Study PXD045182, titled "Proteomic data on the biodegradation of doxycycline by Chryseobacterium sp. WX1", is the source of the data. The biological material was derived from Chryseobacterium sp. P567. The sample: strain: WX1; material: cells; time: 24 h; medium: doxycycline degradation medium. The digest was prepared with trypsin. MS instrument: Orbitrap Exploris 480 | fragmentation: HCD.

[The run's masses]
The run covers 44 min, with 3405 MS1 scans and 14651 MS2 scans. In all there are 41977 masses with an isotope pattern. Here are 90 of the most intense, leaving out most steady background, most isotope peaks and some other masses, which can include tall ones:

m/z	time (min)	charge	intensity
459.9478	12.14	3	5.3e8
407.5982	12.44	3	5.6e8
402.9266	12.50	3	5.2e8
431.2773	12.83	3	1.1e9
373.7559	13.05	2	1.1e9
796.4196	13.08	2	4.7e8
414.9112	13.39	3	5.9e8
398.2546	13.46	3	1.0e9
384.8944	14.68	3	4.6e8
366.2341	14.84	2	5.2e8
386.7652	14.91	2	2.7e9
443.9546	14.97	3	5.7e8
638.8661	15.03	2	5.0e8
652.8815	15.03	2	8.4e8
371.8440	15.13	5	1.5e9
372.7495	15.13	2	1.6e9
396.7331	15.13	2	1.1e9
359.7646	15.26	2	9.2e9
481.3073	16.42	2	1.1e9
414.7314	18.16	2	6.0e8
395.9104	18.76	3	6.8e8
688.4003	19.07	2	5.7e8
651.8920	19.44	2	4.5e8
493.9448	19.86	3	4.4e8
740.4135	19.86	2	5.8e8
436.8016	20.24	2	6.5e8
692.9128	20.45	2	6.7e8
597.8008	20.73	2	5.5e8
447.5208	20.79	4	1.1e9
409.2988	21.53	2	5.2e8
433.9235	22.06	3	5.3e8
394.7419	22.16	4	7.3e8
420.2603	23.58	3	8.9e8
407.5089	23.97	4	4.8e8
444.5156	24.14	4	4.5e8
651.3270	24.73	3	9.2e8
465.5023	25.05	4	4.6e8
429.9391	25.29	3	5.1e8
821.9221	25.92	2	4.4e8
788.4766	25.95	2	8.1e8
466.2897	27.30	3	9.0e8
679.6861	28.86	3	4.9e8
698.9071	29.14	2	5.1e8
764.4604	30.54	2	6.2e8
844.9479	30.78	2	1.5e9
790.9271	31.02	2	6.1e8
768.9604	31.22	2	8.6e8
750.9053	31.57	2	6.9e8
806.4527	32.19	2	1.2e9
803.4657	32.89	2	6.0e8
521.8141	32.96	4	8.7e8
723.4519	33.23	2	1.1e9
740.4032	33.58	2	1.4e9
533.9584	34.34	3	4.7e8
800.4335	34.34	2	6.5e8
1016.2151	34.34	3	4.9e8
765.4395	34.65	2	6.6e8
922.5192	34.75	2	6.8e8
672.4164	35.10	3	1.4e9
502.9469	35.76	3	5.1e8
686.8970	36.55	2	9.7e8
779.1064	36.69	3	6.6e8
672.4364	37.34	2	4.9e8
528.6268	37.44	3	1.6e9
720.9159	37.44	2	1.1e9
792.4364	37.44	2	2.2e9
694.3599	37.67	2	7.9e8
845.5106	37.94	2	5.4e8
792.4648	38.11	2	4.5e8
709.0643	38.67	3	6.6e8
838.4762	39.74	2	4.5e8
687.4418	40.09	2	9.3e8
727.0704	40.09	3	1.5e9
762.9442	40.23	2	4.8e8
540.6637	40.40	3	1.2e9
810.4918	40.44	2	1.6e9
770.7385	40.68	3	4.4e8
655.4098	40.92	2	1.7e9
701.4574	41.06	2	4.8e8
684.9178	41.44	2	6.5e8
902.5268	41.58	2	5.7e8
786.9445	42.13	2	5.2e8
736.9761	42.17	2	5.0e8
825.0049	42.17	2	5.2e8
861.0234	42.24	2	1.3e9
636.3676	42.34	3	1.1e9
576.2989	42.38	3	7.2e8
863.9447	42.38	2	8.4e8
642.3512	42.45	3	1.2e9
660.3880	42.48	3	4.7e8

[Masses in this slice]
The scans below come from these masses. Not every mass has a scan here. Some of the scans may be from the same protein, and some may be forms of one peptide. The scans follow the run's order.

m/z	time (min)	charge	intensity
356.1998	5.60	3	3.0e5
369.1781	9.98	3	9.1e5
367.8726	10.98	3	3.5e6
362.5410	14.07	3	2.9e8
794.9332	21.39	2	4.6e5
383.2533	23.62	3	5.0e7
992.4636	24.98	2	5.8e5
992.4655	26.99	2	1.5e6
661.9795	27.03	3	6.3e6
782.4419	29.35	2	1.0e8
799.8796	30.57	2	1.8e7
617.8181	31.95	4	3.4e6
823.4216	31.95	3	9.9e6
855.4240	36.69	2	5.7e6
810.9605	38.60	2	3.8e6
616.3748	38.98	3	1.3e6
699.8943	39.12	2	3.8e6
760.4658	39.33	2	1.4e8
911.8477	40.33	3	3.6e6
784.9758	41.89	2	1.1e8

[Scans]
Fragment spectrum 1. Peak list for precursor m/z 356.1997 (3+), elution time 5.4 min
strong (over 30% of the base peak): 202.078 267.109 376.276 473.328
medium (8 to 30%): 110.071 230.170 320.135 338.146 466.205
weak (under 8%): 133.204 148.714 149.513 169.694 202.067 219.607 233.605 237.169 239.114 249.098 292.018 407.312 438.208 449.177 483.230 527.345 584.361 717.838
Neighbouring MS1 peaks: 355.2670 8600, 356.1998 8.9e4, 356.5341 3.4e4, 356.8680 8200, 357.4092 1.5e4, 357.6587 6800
Likeliest peptide: HEAQQPK[+229.1629]
Chance of being right: 0.99
Fragment ions:
- 110.071: imm. H
- 230.170: intact tag
- 233.605: b4++
- 237.169: y2++
- 239.114: a2
- 249.098: b2-H2O
- 267.109: b2
- 320.135: b3-H2O
- 338.146: b3
- 376.276: y1
- 438.208: a4
- 449.177: b4-NH3
- 466.205: b4
- 473.328: y2
- 584.361: y3-NH3

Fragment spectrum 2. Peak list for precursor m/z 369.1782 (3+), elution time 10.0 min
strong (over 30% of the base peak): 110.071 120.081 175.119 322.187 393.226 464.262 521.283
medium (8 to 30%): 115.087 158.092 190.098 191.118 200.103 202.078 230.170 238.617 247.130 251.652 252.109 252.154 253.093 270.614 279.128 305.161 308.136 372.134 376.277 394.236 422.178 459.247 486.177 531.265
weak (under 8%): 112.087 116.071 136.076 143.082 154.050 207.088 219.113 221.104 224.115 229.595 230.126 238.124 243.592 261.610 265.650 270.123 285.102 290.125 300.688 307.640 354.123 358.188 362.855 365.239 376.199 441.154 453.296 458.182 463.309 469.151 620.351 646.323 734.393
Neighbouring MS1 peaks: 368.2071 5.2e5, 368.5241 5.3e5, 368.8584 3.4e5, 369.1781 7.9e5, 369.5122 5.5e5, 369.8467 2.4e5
Likeliest peptide: SM[+15.9949]HNVGAAFR
Chance of being right: 0.95
Fragment ions:
- 110.071: imm. H
- 112.087: imm. R-NH3
- 115.087: AA-CO internal
- 120.081: imm. F
- 143.082: AA internal
- 158.092: y1-NH3
- 175.119: y1
- 191.118: AF-CO internal
- 200.103: GAA internal
- 219.113: AF internal
- 224.115: HN-CO internal
- 243.592: b4++
- 252.109: HN internal
- 285.102: M[+15.9949]H internal
- 305.161: y2-NH3
- 308.136: b3-CH4SO
- 322.187: y2
- 354.123: b3-H2O
- 372.134: b3
- 376.199: y3-NH3
- 393.226: y3
- 422.178: b4-CH4SO
- 458.182: a4
- 464.262: y4
- 469.151: b4-NH3
- 486.177: b4
- 521.283: y5
- 620.351: y6
- 734.393: y7

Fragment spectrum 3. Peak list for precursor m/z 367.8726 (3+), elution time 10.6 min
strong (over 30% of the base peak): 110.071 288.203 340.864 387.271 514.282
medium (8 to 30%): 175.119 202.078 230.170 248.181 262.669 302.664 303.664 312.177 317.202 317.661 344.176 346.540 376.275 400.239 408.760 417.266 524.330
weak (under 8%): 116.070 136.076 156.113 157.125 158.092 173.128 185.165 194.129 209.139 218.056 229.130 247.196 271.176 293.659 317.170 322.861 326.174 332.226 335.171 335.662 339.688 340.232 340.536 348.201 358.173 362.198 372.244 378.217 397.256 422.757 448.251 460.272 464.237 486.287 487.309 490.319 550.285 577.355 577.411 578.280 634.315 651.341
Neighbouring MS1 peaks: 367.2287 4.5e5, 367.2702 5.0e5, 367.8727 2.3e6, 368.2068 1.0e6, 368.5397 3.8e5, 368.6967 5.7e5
Likeliest peptide: [+229.1629]-SM[+15.9949]NHVLR
Chance of being right: 0.99
Fragment ions:
- 110.071: imm. H
- 158.092: y1-NH3
- 175.119: y1
- 230.170: intact tag
- 262.669: y4++
- 271.176: y2-NH3
- 288.203: y2
- 317.202: b1
- 346.540: precursor-CH4SO+++
- 358.173: b4++
- 362.198: precursor-NH3+++
- 387.271: y3
- 400.239: b2-CH4SO
- 464.237: b2
- 514.282: b3-CH4SO
- 524.330: y4
- 550.285: a3
- 578.280: b3
- 651.341: b4-CH4SO

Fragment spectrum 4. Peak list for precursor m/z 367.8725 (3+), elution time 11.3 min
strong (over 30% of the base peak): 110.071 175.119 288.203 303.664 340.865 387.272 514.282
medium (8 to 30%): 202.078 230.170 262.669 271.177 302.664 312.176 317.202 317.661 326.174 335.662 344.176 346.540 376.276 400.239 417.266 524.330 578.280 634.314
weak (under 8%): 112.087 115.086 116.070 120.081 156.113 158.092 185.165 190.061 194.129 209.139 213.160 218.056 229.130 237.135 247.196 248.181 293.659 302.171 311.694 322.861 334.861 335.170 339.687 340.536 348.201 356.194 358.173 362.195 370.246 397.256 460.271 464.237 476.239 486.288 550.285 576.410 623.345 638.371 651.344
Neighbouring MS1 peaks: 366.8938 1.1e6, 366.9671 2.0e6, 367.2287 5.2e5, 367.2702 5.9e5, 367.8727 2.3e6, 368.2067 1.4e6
The same precursor as scan 3. Shared peaks include scan 3's b2, b3, b4++, y1, y2, y3, y4 and y4++.
Likeliest peptide: [+229.1629]-SM[+15.9949]NHVLR
Chance of being right: 0.99
Fragment ions:
- 110.071: imm. H
- 112.087: imm. R-NH3
- 158.092: y1-NH3
- 175.119: y1
- 185.165: VL-CO internal
- 209.139: HV-CO internal
- 213.160: VL internal
- 230.170: intact tag
- 237.135: HV internal
- 262.669: y4++
- 271.177: y2-NH3
- 288.203: y2
- 317.202: b1
- 346.540: precursor-CH4SO+++
- 358.173: b4++
- 362.195: precursor-NH3+++
- 370.246: y3-NH3
- 387.272: y3
- 400.239: b2-CH4SO
- 464.237: b2
- 514.282: b3-CH4SO
- 524.330: y4
- 550.285: a3
- 578.280: b3
- 638.371: y5
- 651.344: b4-CH4SO

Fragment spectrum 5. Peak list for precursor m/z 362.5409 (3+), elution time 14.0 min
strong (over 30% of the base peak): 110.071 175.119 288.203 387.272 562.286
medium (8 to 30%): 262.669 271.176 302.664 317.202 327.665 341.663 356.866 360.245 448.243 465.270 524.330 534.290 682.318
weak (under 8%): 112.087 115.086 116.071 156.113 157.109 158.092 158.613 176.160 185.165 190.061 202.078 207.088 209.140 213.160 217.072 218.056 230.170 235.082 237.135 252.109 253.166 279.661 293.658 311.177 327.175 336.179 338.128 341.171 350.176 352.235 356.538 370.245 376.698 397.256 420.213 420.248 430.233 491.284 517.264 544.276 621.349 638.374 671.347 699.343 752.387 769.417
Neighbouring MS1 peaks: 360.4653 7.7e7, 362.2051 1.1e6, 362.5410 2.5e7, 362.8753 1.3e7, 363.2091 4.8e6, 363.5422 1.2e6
Compared with scan 4, the neutral mass is about 15.99 Da lighter. Recurring here: that scan's b1, y1, y2, y3, y4, y4++ and y5. Moved by the same mass, divided by the ion's charge: scan 4's b2 to 448.243, b3 to 562.286, b4++ to 350.176.
Likeliest peptide: [+229.1629]-SMNHVLR
Chance of being right: 0.99
Fragment ions:
- 110.071: imm. H
- 112.087: imm. R-NH3
- 157.109: y1-H2O
- 158.092: y1-NH3
- 175.119: y1
- 185.165: VL-CO internal
- 209.140: HV-CO internal
- 213.160: VL internal
- 230.170: intact tag
- 237.135: HV internal
- 252.109: NH internal
- 262.669: y4++
- 271.176: y2-NH3
- 288.203: y2
- 311.177: y5-NH3++
- 317.202: b1
- 341.171: b4-H2O++
- 341.663: b4-NH3++
- 350.176: b4++
- 356.538: precursor-H2O+++
- 356.866: precursor-NH3+++
- 370.245: y3-NH3
- 376.698: y6-NH3++
- 387.272: y3
- 420.248: a2
- 430.233: b2-H2O
- 448.243: b2
- 524.330: y4
- 534.290: a3
- 544.276: b3-H2O
- 562.286: b3
- 621.349: y5-NH3
- 638.374: y5
- 671.347: a4
- 682.318: b4-NH3
- 699.343: b4
- 752.387: y6-NH3
- 769.417: y6

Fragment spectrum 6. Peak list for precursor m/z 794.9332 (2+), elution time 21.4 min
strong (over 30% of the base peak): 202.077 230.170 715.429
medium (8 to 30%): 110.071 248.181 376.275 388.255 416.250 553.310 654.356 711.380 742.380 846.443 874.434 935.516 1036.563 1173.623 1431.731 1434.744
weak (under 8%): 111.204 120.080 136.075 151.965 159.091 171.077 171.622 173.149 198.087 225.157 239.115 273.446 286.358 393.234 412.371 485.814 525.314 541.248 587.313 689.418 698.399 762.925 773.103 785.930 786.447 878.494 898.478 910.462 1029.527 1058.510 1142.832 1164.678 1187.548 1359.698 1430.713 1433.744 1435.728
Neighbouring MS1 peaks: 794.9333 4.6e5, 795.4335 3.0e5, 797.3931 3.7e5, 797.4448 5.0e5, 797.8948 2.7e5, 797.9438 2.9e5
Likeliest peptide: [+229.1629]-WHTGYPGGQK[+229.1629]
Chance of being right: 0.99
Fragment ions:
- 110.071: imm. H
- 136.075: imm. Y
- 159.091: imm. W
- 230.170: intact tag
- 239.115: HT internal
- 376.275: y1
- 388.255: a1
- 416.250: b1
- 525.314: a2
- 553.310: b2
- 587.313: y9++
- 654.356: b3
- 698.399: y5-NH3
- 711.380: b4
- 715.429: y5
- 785.930: precursor-H2O++
- 846.443: a5
- 874.434: b5
- 878.494: y6
- 935.516: y7
- 1036.563: y8
- 1173.623: y9

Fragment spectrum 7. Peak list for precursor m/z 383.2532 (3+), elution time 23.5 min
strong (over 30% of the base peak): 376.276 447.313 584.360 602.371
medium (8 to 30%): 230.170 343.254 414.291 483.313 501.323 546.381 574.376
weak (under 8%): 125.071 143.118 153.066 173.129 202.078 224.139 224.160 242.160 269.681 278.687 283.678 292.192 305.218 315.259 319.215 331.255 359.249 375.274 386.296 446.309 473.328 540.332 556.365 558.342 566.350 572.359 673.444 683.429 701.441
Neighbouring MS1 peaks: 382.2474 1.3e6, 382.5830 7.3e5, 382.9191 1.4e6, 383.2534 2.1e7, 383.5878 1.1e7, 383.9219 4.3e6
Likeliest peptide: [+229.1629]-LASTVAK[+229.1629]
Chance of being right: 0.98
Fragment ions:
- 224.160: y2++
- 230.170: intact tag
- 315.259: a1
- 343.254: b1
- 359.249: y1-NH3
- 376.276: y1
- 386.296: a2
- 414.291: b2
- 447.313: y2
- 473.328: a3
- 483.313: b3-H2O
- 501.323: b3
- 546.381: y3
- 574.376: precursor++
- 584.360: b4-H2O
- 602.371: b4
- 673.444: a5
- 683.429: b5-H2O
- 701.441: b5

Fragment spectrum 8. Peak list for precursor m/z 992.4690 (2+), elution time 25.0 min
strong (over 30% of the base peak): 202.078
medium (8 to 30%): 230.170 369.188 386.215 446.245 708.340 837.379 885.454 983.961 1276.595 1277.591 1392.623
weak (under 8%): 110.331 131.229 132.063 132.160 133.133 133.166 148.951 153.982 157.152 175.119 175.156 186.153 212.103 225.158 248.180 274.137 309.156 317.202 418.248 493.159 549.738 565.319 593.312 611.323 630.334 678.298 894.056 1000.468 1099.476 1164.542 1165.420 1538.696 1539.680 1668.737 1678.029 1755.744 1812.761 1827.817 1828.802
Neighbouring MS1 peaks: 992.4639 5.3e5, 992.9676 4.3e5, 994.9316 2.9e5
Likeliest peptide: [+229.1629]-SEFN[+0.9840]EFDQQGSVPNR
Chance of being right: 0.99
Fragment ions:
- 175.119: y1
- 212.103: PN internal
- 230.170: intact tag
- 317.202: b1
- 369.188: y3-NH3
- 386.215: y3
- 418.248: a2
- 446.245: b2
- 565.319: a3
- 593.312: b3
- 611.323: y6-H2O
- 708.340: b4
- 837.379: b5
- 885.454: y8
- 983.961: precursor-NH3++
- 1099.476: b7
- 1276.595: y11
- 1277.591: y11 iso1
- 1538.696: y13

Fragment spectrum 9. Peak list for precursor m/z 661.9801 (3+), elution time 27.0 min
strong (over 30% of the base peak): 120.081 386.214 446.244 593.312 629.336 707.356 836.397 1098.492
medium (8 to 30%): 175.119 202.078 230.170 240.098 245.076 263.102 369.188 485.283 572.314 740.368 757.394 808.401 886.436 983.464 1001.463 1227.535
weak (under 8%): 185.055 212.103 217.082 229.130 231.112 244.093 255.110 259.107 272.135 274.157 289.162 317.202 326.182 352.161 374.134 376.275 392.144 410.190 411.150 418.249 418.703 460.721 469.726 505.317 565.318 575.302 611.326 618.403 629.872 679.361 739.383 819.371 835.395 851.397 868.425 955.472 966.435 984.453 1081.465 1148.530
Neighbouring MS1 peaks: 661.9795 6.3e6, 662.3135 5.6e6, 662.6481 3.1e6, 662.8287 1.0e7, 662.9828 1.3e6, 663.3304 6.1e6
Same neutral mass as scan 8, in a different charge state, but 2 min later. A modification may sit on another residue here, which would move the fragments between the two sites. Shared peaks include that scan's b1, b2, b3, y1 and y3.
Likeliest peptide: [+229.1629]-SEFNEFDQ[+0.9840]QGSVPNR
Chance of being right: 0.99
Fragment ions:
- 120.081: imm. F
- 175.119: y1
- 212.103: PN internal
- 217.082: DQ[+0.9840]-CO internal
- 230.170: intact tag
- 244.093: NE internal
- 245.076: DQ[+0.9840] internal
- 263.102: FD internal
- 272.135: y2-NH3
- 289.162: y2
- 317.202: b1
- 369.188: y3-NH3
- 374.134: EFD-H2O internal
- 386.214: y3
- 392.144: EFD internal
- 418.249: a2
- 446.244: b2
- 485.283: y4
- 565.318: a3
- 572.314: y5
- 575.302: b3-H2O
- 593.312: b3
- 611.326: y6-H2O
- 629.336: y6
- 679.361: a4
- 707.356: b4
- 739.383: y7-H2O
- 740.368: y7-NH3
- 757.394: y7
- 808.401: a5
- 819.371: b5-NH3
- 836.397: b5
- 868.425: y8-H2O
- 886.436: y8
- 955.472: a6
- 966.435: b6-NH3
- 983.464: b6
- 1001.463: y9
- 1081.465: b7-NH3
- 1098.492: b7
- 1148.530: y10
- 1227.535: b8

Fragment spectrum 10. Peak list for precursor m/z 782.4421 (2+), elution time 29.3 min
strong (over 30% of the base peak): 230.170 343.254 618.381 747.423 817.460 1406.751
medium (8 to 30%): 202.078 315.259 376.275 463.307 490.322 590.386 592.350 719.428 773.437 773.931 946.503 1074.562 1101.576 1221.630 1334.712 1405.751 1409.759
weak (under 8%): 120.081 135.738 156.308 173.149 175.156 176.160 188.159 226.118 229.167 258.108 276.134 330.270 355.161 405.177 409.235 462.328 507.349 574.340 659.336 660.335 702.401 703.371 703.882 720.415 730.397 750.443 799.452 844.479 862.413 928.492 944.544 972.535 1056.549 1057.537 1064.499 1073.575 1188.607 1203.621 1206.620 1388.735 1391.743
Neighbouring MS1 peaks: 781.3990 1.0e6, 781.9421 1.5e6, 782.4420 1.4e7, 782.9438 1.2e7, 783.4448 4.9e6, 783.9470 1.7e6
Likeliest peptide: [+229.1629]-LFQEPQESK[+229.1629]
Chance of being right: 0.99
Fragment ions:
- 120.081: imm. F
- 226.118: PQ internal
- 230.170: intact tag
- 258.108: QE internal
- 276.134: FQ internal
- 315.259: a1
- 343.254: b1
- 355.161: QEP internal
- 376.275: y1
- 405.177: FQE internal
- 409.235: y5++
- 462.328: a2
- 463.307: y2
- 490.322: b2
- 574.340: y3-H2O
- 590.386: a3
- 592.350: y3
- 618.381: b3
- 702.401: y4-H2O
- 719.428: a4
- 720.415: y4
- 730.397: b4-NH3
- 747.423: b4
- 773.437: precursor-H2O++
- 773.931: precursor-NH3++
- 799.452: y5-H2O
- 817.460: y5
- 844.479: b5
- 928.492: y6-H2O
- 944.544: a6
- 946.503: y6
- 972.535: b6
- 1056.549: y7-H2O
- 1057.537: y7-NH3
- 1073.575: a7
- 1074.562: y7
- 1101.576: b7
- 1188.607: b8
- 1203.621: y8-H2O
- 1221.630: y8

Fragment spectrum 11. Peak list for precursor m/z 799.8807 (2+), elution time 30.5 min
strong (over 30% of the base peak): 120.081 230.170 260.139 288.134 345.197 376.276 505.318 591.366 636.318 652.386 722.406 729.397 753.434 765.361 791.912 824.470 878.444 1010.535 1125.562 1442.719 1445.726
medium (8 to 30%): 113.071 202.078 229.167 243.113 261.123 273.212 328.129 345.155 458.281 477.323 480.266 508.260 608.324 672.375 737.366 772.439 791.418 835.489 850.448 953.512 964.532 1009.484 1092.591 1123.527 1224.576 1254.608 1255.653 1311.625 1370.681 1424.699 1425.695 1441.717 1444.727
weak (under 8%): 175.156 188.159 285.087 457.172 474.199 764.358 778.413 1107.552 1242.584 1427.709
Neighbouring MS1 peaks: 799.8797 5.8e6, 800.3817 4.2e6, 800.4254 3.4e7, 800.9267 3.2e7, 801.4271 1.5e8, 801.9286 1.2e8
Likeliest peptide: none found

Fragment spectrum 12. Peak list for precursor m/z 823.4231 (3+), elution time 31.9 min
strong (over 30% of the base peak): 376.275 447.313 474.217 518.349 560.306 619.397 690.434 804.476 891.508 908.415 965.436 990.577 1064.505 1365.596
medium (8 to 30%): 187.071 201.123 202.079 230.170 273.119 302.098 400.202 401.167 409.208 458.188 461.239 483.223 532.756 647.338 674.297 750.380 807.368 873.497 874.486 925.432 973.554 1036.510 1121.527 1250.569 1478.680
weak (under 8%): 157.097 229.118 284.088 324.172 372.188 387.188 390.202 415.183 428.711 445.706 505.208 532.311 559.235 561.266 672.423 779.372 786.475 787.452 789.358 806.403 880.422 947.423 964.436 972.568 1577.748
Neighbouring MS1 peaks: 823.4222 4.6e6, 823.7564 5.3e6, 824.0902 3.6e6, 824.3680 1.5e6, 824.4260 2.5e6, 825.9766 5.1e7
Likeliest peptide: [+229.1629]-C[+57.0215]AVSC[+57.0215]TGVGEDIVSNATAAK[+229.1629]
Chance of being right: 0.99
Fragment ions:
- 157.097: GV internal
- 187.071: GE internal
- 201.123: DI-CO internal
- 229.118: DI internal
- 230.170: intact tag
- 273.119: SNA internal
- 284.088: GED-H2O internal
- 302.098: GED internal
- 372.188: VSNA internal
- 376.275: y1
- 390.202: b1
- 401.167: VGED internal
- 415.183: GEDI internal
- 447.313: y2
- 461.239: b2
- 518.349: y3
- 532.311: a3
- 560.306: b3
- 619.397: y4
- 647.338: b4
- 672.423: y5-H2O
- 690.434: y5
- 779.372: a5
- 787.452: y6-NH3
- 789.358: b5-H2O
- 804.476: y6
- 807.368: b5
- 873.497: y7-H2O
- 874.486: y7-NH3
- 880.422: a6
- 891.508: y7
- 908.415: b6
- 947.423: b7-H2O
- 965.436: b7
- 972.568: y8-H2O
- 973.554: y8-NH3
- 990.577: y8
- 1036.510: a8
- 1064.505: b8
- 1121.527: b9
- 1250.569: b10
- 1365.596: b11
- 1478.680: b12
- 1577.748: b13

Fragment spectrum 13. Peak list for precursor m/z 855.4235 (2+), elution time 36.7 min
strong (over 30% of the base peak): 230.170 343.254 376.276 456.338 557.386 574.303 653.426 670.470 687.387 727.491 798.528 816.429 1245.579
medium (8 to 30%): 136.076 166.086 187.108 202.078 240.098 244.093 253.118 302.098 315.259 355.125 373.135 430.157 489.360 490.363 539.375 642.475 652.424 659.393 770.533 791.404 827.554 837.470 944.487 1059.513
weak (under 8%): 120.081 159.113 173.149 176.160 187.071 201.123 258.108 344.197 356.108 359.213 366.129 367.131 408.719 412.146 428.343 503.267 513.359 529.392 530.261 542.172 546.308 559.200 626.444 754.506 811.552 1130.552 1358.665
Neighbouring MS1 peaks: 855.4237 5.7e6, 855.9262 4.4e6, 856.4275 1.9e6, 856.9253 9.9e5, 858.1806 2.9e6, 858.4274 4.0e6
Likeliest peptide: [+229.1629]-ESGAIEQDADIVSF
Chance of being right: 0.99
Fragment ions:
- 120.081: imm. F
- 166.086: y1
- 230.170: intact tag
- 253.118: y2
- 302.098: DAD internal
- 355.125: EQD-H2O internal
- 359.213: b1
- 373.135: EQD internal
- 430.157: QDAD internal
- 503.267: b3
- 546.308: a4
- 574.303: b4
- 659.393: a5
- 687.387: b5
- 816.429: b6
- 944.487: b7
- 1059.513: b8
- 1130.552: b9
- 1245.579: b10
- 1358.665: b11

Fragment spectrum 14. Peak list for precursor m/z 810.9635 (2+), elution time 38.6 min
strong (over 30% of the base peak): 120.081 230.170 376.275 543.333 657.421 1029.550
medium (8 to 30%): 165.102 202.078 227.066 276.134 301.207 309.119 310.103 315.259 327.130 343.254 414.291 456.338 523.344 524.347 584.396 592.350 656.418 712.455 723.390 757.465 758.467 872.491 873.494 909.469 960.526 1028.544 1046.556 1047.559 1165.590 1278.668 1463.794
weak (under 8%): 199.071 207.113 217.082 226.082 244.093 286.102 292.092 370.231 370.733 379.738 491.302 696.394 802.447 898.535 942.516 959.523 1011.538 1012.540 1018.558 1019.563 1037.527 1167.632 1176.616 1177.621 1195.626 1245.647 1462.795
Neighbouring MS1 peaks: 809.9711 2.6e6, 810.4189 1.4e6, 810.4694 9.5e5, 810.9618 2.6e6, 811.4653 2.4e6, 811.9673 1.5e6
Likeliest peptide: [+229.1629]-IIQQWMTDK[+229.1629]
Chance of being right: 0.99
Fragment ions:
- 230.170: intact tag
- 315.259: a1
- 343.254: b1
- 376.275: y1
- 456.338: b2
- 491.302: y2
- 584.396: b3
- 592.350: y3
- 712.455: b4
- 723.390: y4
- 802.447: precursor-NH3++
- 898.535: b5
- 909.469: y5
- 1012.540: b6-NH3
- 1037.527: y6
- 1165.590: y7
- 1245.647: b8
- 1278.668: y8

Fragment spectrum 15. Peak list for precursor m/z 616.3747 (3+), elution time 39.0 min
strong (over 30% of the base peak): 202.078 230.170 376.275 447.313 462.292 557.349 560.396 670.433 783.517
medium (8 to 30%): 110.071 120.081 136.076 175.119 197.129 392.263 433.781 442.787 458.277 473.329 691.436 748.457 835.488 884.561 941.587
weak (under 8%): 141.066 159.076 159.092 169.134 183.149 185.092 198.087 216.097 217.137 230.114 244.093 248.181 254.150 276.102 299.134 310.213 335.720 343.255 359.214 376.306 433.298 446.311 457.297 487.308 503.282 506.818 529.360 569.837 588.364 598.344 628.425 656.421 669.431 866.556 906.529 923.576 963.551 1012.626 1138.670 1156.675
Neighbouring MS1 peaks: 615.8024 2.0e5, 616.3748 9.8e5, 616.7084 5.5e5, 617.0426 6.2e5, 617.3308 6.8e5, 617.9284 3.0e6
Likeliest peptide: [+229.1629]-EVVLITGASGMIAK[+229.1629]
Chance of being right: 0.99
Fragment ions:
- 141.066: TG-H2O internal
- 159.076: TG internal
- 198.087: GAS-H2O internal
- 216.097: GAS internal
- 230.114: TGA internal
- 230.170: intact tag
- 276.102: SGM internal
- 359.214: b1
- 376.275: y1
- 447.313: y2
- 458.277: b2
- 529.360: a3
- 557.349: b3
- 560.396: y3
- 670.433: b4
- 691.436: y4
- 748.457: y5
- 783.517: b5
- 835.488: y6
- 866.556: b6-H2O
- 884.561: b6
- 906.529: y7
- 923.576: b7-H2O
- 941.587: b7
- 963.551: y8
- 1012.626: b8
- 1138.670: b10-H2O
- 1156.675: b10

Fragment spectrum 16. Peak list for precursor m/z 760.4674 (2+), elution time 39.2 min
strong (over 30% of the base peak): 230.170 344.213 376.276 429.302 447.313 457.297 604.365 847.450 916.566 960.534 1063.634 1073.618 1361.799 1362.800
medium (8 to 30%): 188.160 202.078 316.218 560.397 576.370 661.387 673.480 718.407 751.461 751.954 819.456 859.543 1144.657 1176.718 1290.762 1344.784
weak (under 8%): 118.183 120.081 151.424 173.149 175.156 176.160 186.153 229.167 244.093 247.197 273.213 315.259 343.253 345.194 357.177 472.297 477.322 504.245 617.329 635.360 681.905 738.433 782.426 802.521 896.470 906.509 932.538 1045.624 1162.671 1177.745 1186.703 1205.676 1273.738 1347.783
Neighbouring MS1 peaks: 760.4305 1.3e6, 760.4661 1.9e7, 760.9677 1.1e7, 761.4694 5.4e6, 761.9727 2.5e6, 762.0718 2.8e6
Likeliest peptide: [+229.1629]-NLFGGELLAK[+229.1629]
Chance of being right: 0.99
Fragment ions:
- 120.081: imm. F
- 230.170: intact tag
- 244.093: GGE internal
- 316.218: a1
- 344.213: b1
- 357.177: GGEL internal
- 376.276: y1
- 429.302: a2
- 447.313: y2
- 457.297: b2
- 560.397: y3
- 576.370: a3
- 604.365: b3
- 661.387: b4
- 673.480: y4
- 718.407: b5
- 751.461: precursor-H2O++
- 751.954: precursor-NH3++
- 802.521: y5
- 819.456: a6
- 847.450: b6
- 859.543: y6
- 916.566: y7
- 932.538: a7
- 960.534: b7
- 1045.624: y8-H2O
- 1063.634: y8
- 1073.618: b8
- 1144.657: b9
- 1176.718: y9

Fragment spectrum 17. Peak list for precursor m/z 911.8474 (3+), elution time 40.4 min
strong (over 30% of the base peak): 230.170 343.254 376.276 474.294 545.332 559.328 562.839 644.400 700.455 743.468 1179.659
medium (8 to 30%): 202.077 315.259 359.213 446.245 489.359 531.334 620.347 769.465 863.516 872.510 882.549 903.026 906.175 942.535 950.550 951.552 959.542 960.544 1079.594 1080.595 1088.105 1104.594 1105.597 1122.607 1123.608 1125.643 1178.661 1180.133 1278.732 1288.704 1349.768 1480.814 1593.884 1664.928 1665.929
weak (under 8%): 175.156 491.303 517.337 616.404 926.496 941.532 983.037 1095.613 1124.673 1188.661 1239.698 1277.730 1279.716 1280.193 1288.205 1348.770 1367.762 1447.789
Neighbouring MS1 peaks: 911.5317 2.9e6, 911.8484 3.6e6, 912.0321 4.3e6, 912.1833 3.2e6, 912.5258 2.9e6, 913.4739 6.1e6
Likeliest peptide: [+229.1629]-ESLPIINEQLQDFK[+229.1629]EDK[+229.1629]
Chance of being right: 0.99
Fragment ions:
- 230.170: intact tag
- 359.213: b1
- 376.276: y1
- 446.245: b2
- 491.303: y2
- 531.334: a3
- 559.328: b3
- 562.839: y5++
- 620.347: y3
- 769.465: b5
- 882.549: b6
- 906.175: precursor-NH3+++
- 926.496: y11++
- 983.037: y12++
- 1079.594: y14-NH3++
- 1088.105: y14++
- 1124.673: y5
- 1125.643: b8
- 1179.659: y16-NH3++
- 1239.698: y6
- 1348.770: b10-H2O
- 1367.762: y7
Probably co-isolated: [+229.1629]-LMAVVESYPNLK[+229.1629]/2 at m/z 911.53, with b2 474.294, y2 489.359, b3 545.332, b4 644.400, y4 700.455, b5 743.468, y5 863.516, b6 872.510, y6 950.550, b7 959.542, b8 1122.607, y8 1178.661, y9 1277.730

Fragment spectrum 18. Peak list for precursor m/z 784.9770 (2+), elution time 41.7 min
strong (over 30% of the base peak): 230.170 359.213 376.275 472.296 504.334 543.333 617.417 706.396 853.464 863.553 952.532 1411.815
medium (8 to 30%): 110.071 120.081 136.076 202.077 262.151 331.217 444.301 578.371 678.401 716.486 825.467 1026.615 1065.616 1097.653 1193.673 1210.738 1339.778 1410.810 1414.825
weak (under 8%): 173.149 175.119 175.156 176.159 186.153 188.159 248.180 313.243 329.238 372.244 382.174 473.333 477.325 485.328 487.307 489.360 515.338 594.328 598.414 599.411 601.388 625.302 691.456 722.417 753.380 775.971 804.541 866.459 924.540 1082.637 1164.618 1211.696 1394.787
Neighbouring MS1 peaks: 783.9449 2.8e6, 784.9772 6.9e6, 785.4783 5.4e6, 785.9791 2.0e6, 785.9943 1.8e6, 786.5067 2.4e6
Likeliest peptide: [+229.1629]-ELAYFVLQK[+229.1629]
Chance of being right: 0.99
Fragment ions:
- 120.081: imm. F
- 136.076: imm. Y
- 230.170: intact tag
- 331.217: a1
- 359.213: b1
- 376.275: y1
- 382.174: AYF internal
- 444.301: a2
- 472.296: b2
- 487.307: y2-NH3
- 504.334: y2
- 515.338: a3
- 543.333: b3
- 599.411: y3-H2O
- 617.417: y3
- 678.401: a4
- 706.396: b4
- 716.486: y4
- 775.971: precursor-H2O++
- 825.467: a5
- 853.464: b5
- 863.553: y5
- 924.540: a6
- 952.532: b6
- 1026.615: y6
- 1065.616: b7
- 1097.653: y7
- 1193.673: b8
- 1210.738: y8

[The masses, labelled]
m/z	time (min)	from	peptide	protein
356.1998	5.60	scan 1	HEAQQPK[+229.1629]	rplM
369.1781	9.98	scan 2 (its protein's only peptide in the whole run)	SM[+15.9949]HNVGAAFR	TrmH family RNA methyltransferase (A0A411DRW7) (rests on one peptide)
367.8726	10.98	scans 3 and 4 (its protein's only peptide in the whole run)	[+229.1629]-SM[+15.9949]NHVLR	2Fe-2S iron-sulfur cluster binding domain-containing protein (A0A411DSN3) (rests on one peptide)
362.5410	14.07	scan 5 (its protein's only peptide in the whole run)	[+229.1629]-SMNHVLR	2Fe-2S iron-sulfur cluster binding domain-containing protein (A0A411DSN3) (rests on one peptide)
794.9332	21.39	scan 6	[+229.1629]-WHTGYPGGQK[+229.1629]	rplM
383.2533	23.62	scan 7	[+229.1629]-LASTVAK[+229.1629]	rplM
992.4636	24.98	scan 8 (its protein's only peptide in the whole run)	[+229.1629]-SEFN[+0.9840]EFDQQGSVPNR	Beta-carotene 15,15'-monooxygenase (A0A5R9PK36) (rests on one peptide)
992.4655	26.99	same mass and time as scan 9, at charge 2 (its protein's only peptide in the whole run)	[+229.1629]-SEFNEFDQ[+0.9840]QGSVPNR	Beta-carotene 15,15'-monooxygenase (A0A5R9PK36) (rests on one peptide)
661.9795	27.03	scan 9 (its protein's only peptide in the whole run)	[+229.1629]-SEFNEFDQ[+0.9840]QGSVPNR	Beta-carotene 15,15'-monooxygenase (A0A5R9PK36) (rests on one peptide)
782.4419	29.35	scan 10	[+229.1629]-LFQEPQESK[+229.1629]	Acyl-CoA thioesterase (A0A411DNX0)
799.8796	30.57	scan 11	unknown	-
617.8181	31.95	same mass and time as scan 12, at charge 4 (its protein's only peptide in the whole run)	[+229.1629]-C[+57.0215]AVSC[+57.0215]TGVGEDIVSNATAAK[+229.1629]	Isoaspartyl peptidase (A0AAD0Z0D4) (rests on one peptide)
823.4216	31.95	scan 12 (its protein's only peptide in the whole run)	[+229.1629]-C[+57.0215]AVSC[+57.0215]TGVGEDIVSNATAAK[+229.1629]	Isoaspartyl peptidase (A0AAD0Z0D4) (rests on one peptide)
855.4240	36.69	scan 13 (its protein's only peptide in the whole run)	[+229.1629]-ESGAIEQDADIVSF	Replicative DNA helicase (A0A0N1KU33) (rests on one peptide)
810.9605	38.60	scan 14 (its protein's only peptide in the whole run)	[+229.1629]-IIQQWMTDK[+229.1629]	Ligase-associated DNA damage response DEXH box helicase (A0A411DMN6) (rests on one peptide)
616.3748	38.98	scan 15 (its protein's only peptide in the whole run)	[+229.1629]-EVVLITGASGMIAK[+229.1629]	TIGR01777 family protein (A0A411DQH0) (rests on one peptide)
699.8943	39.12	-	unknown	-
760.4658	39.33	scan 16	[+229.1629]-NLFGGELLAK[+229.1629]	Acyl-CoA thioesterase (A0A411DNX0)
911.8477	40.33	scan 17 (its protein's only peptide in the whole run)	[+229.1629]-ESLPIINEQLQDFK[+229.1629]EDK[+229.1629]	trhO (rests on one peptide)
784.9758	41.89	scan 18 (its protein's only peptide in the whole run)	[+229.1629]-ELAYFVLQK[+229.1629]	N-acetyltransferase (A0A411DL83) (rests on one peptide)

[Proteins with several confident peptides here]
- Scans 1, 6 and 7: 3 peptides of Large ribosomal subunit protein uL13 (rplM, A0AAD0YWB1, Chryseobacterium indologenes). These scans cover residues 33-39, 81-90 and 137-143 of its 151 residues.
- Scans 10 and 16: 2 peptides of Acyl-CoA thioesterase (EU348_13110, A0A411DNX0, Chryseobacterium indologenes). These scans cover residues 28-37 and 168-176 of its 180 residues.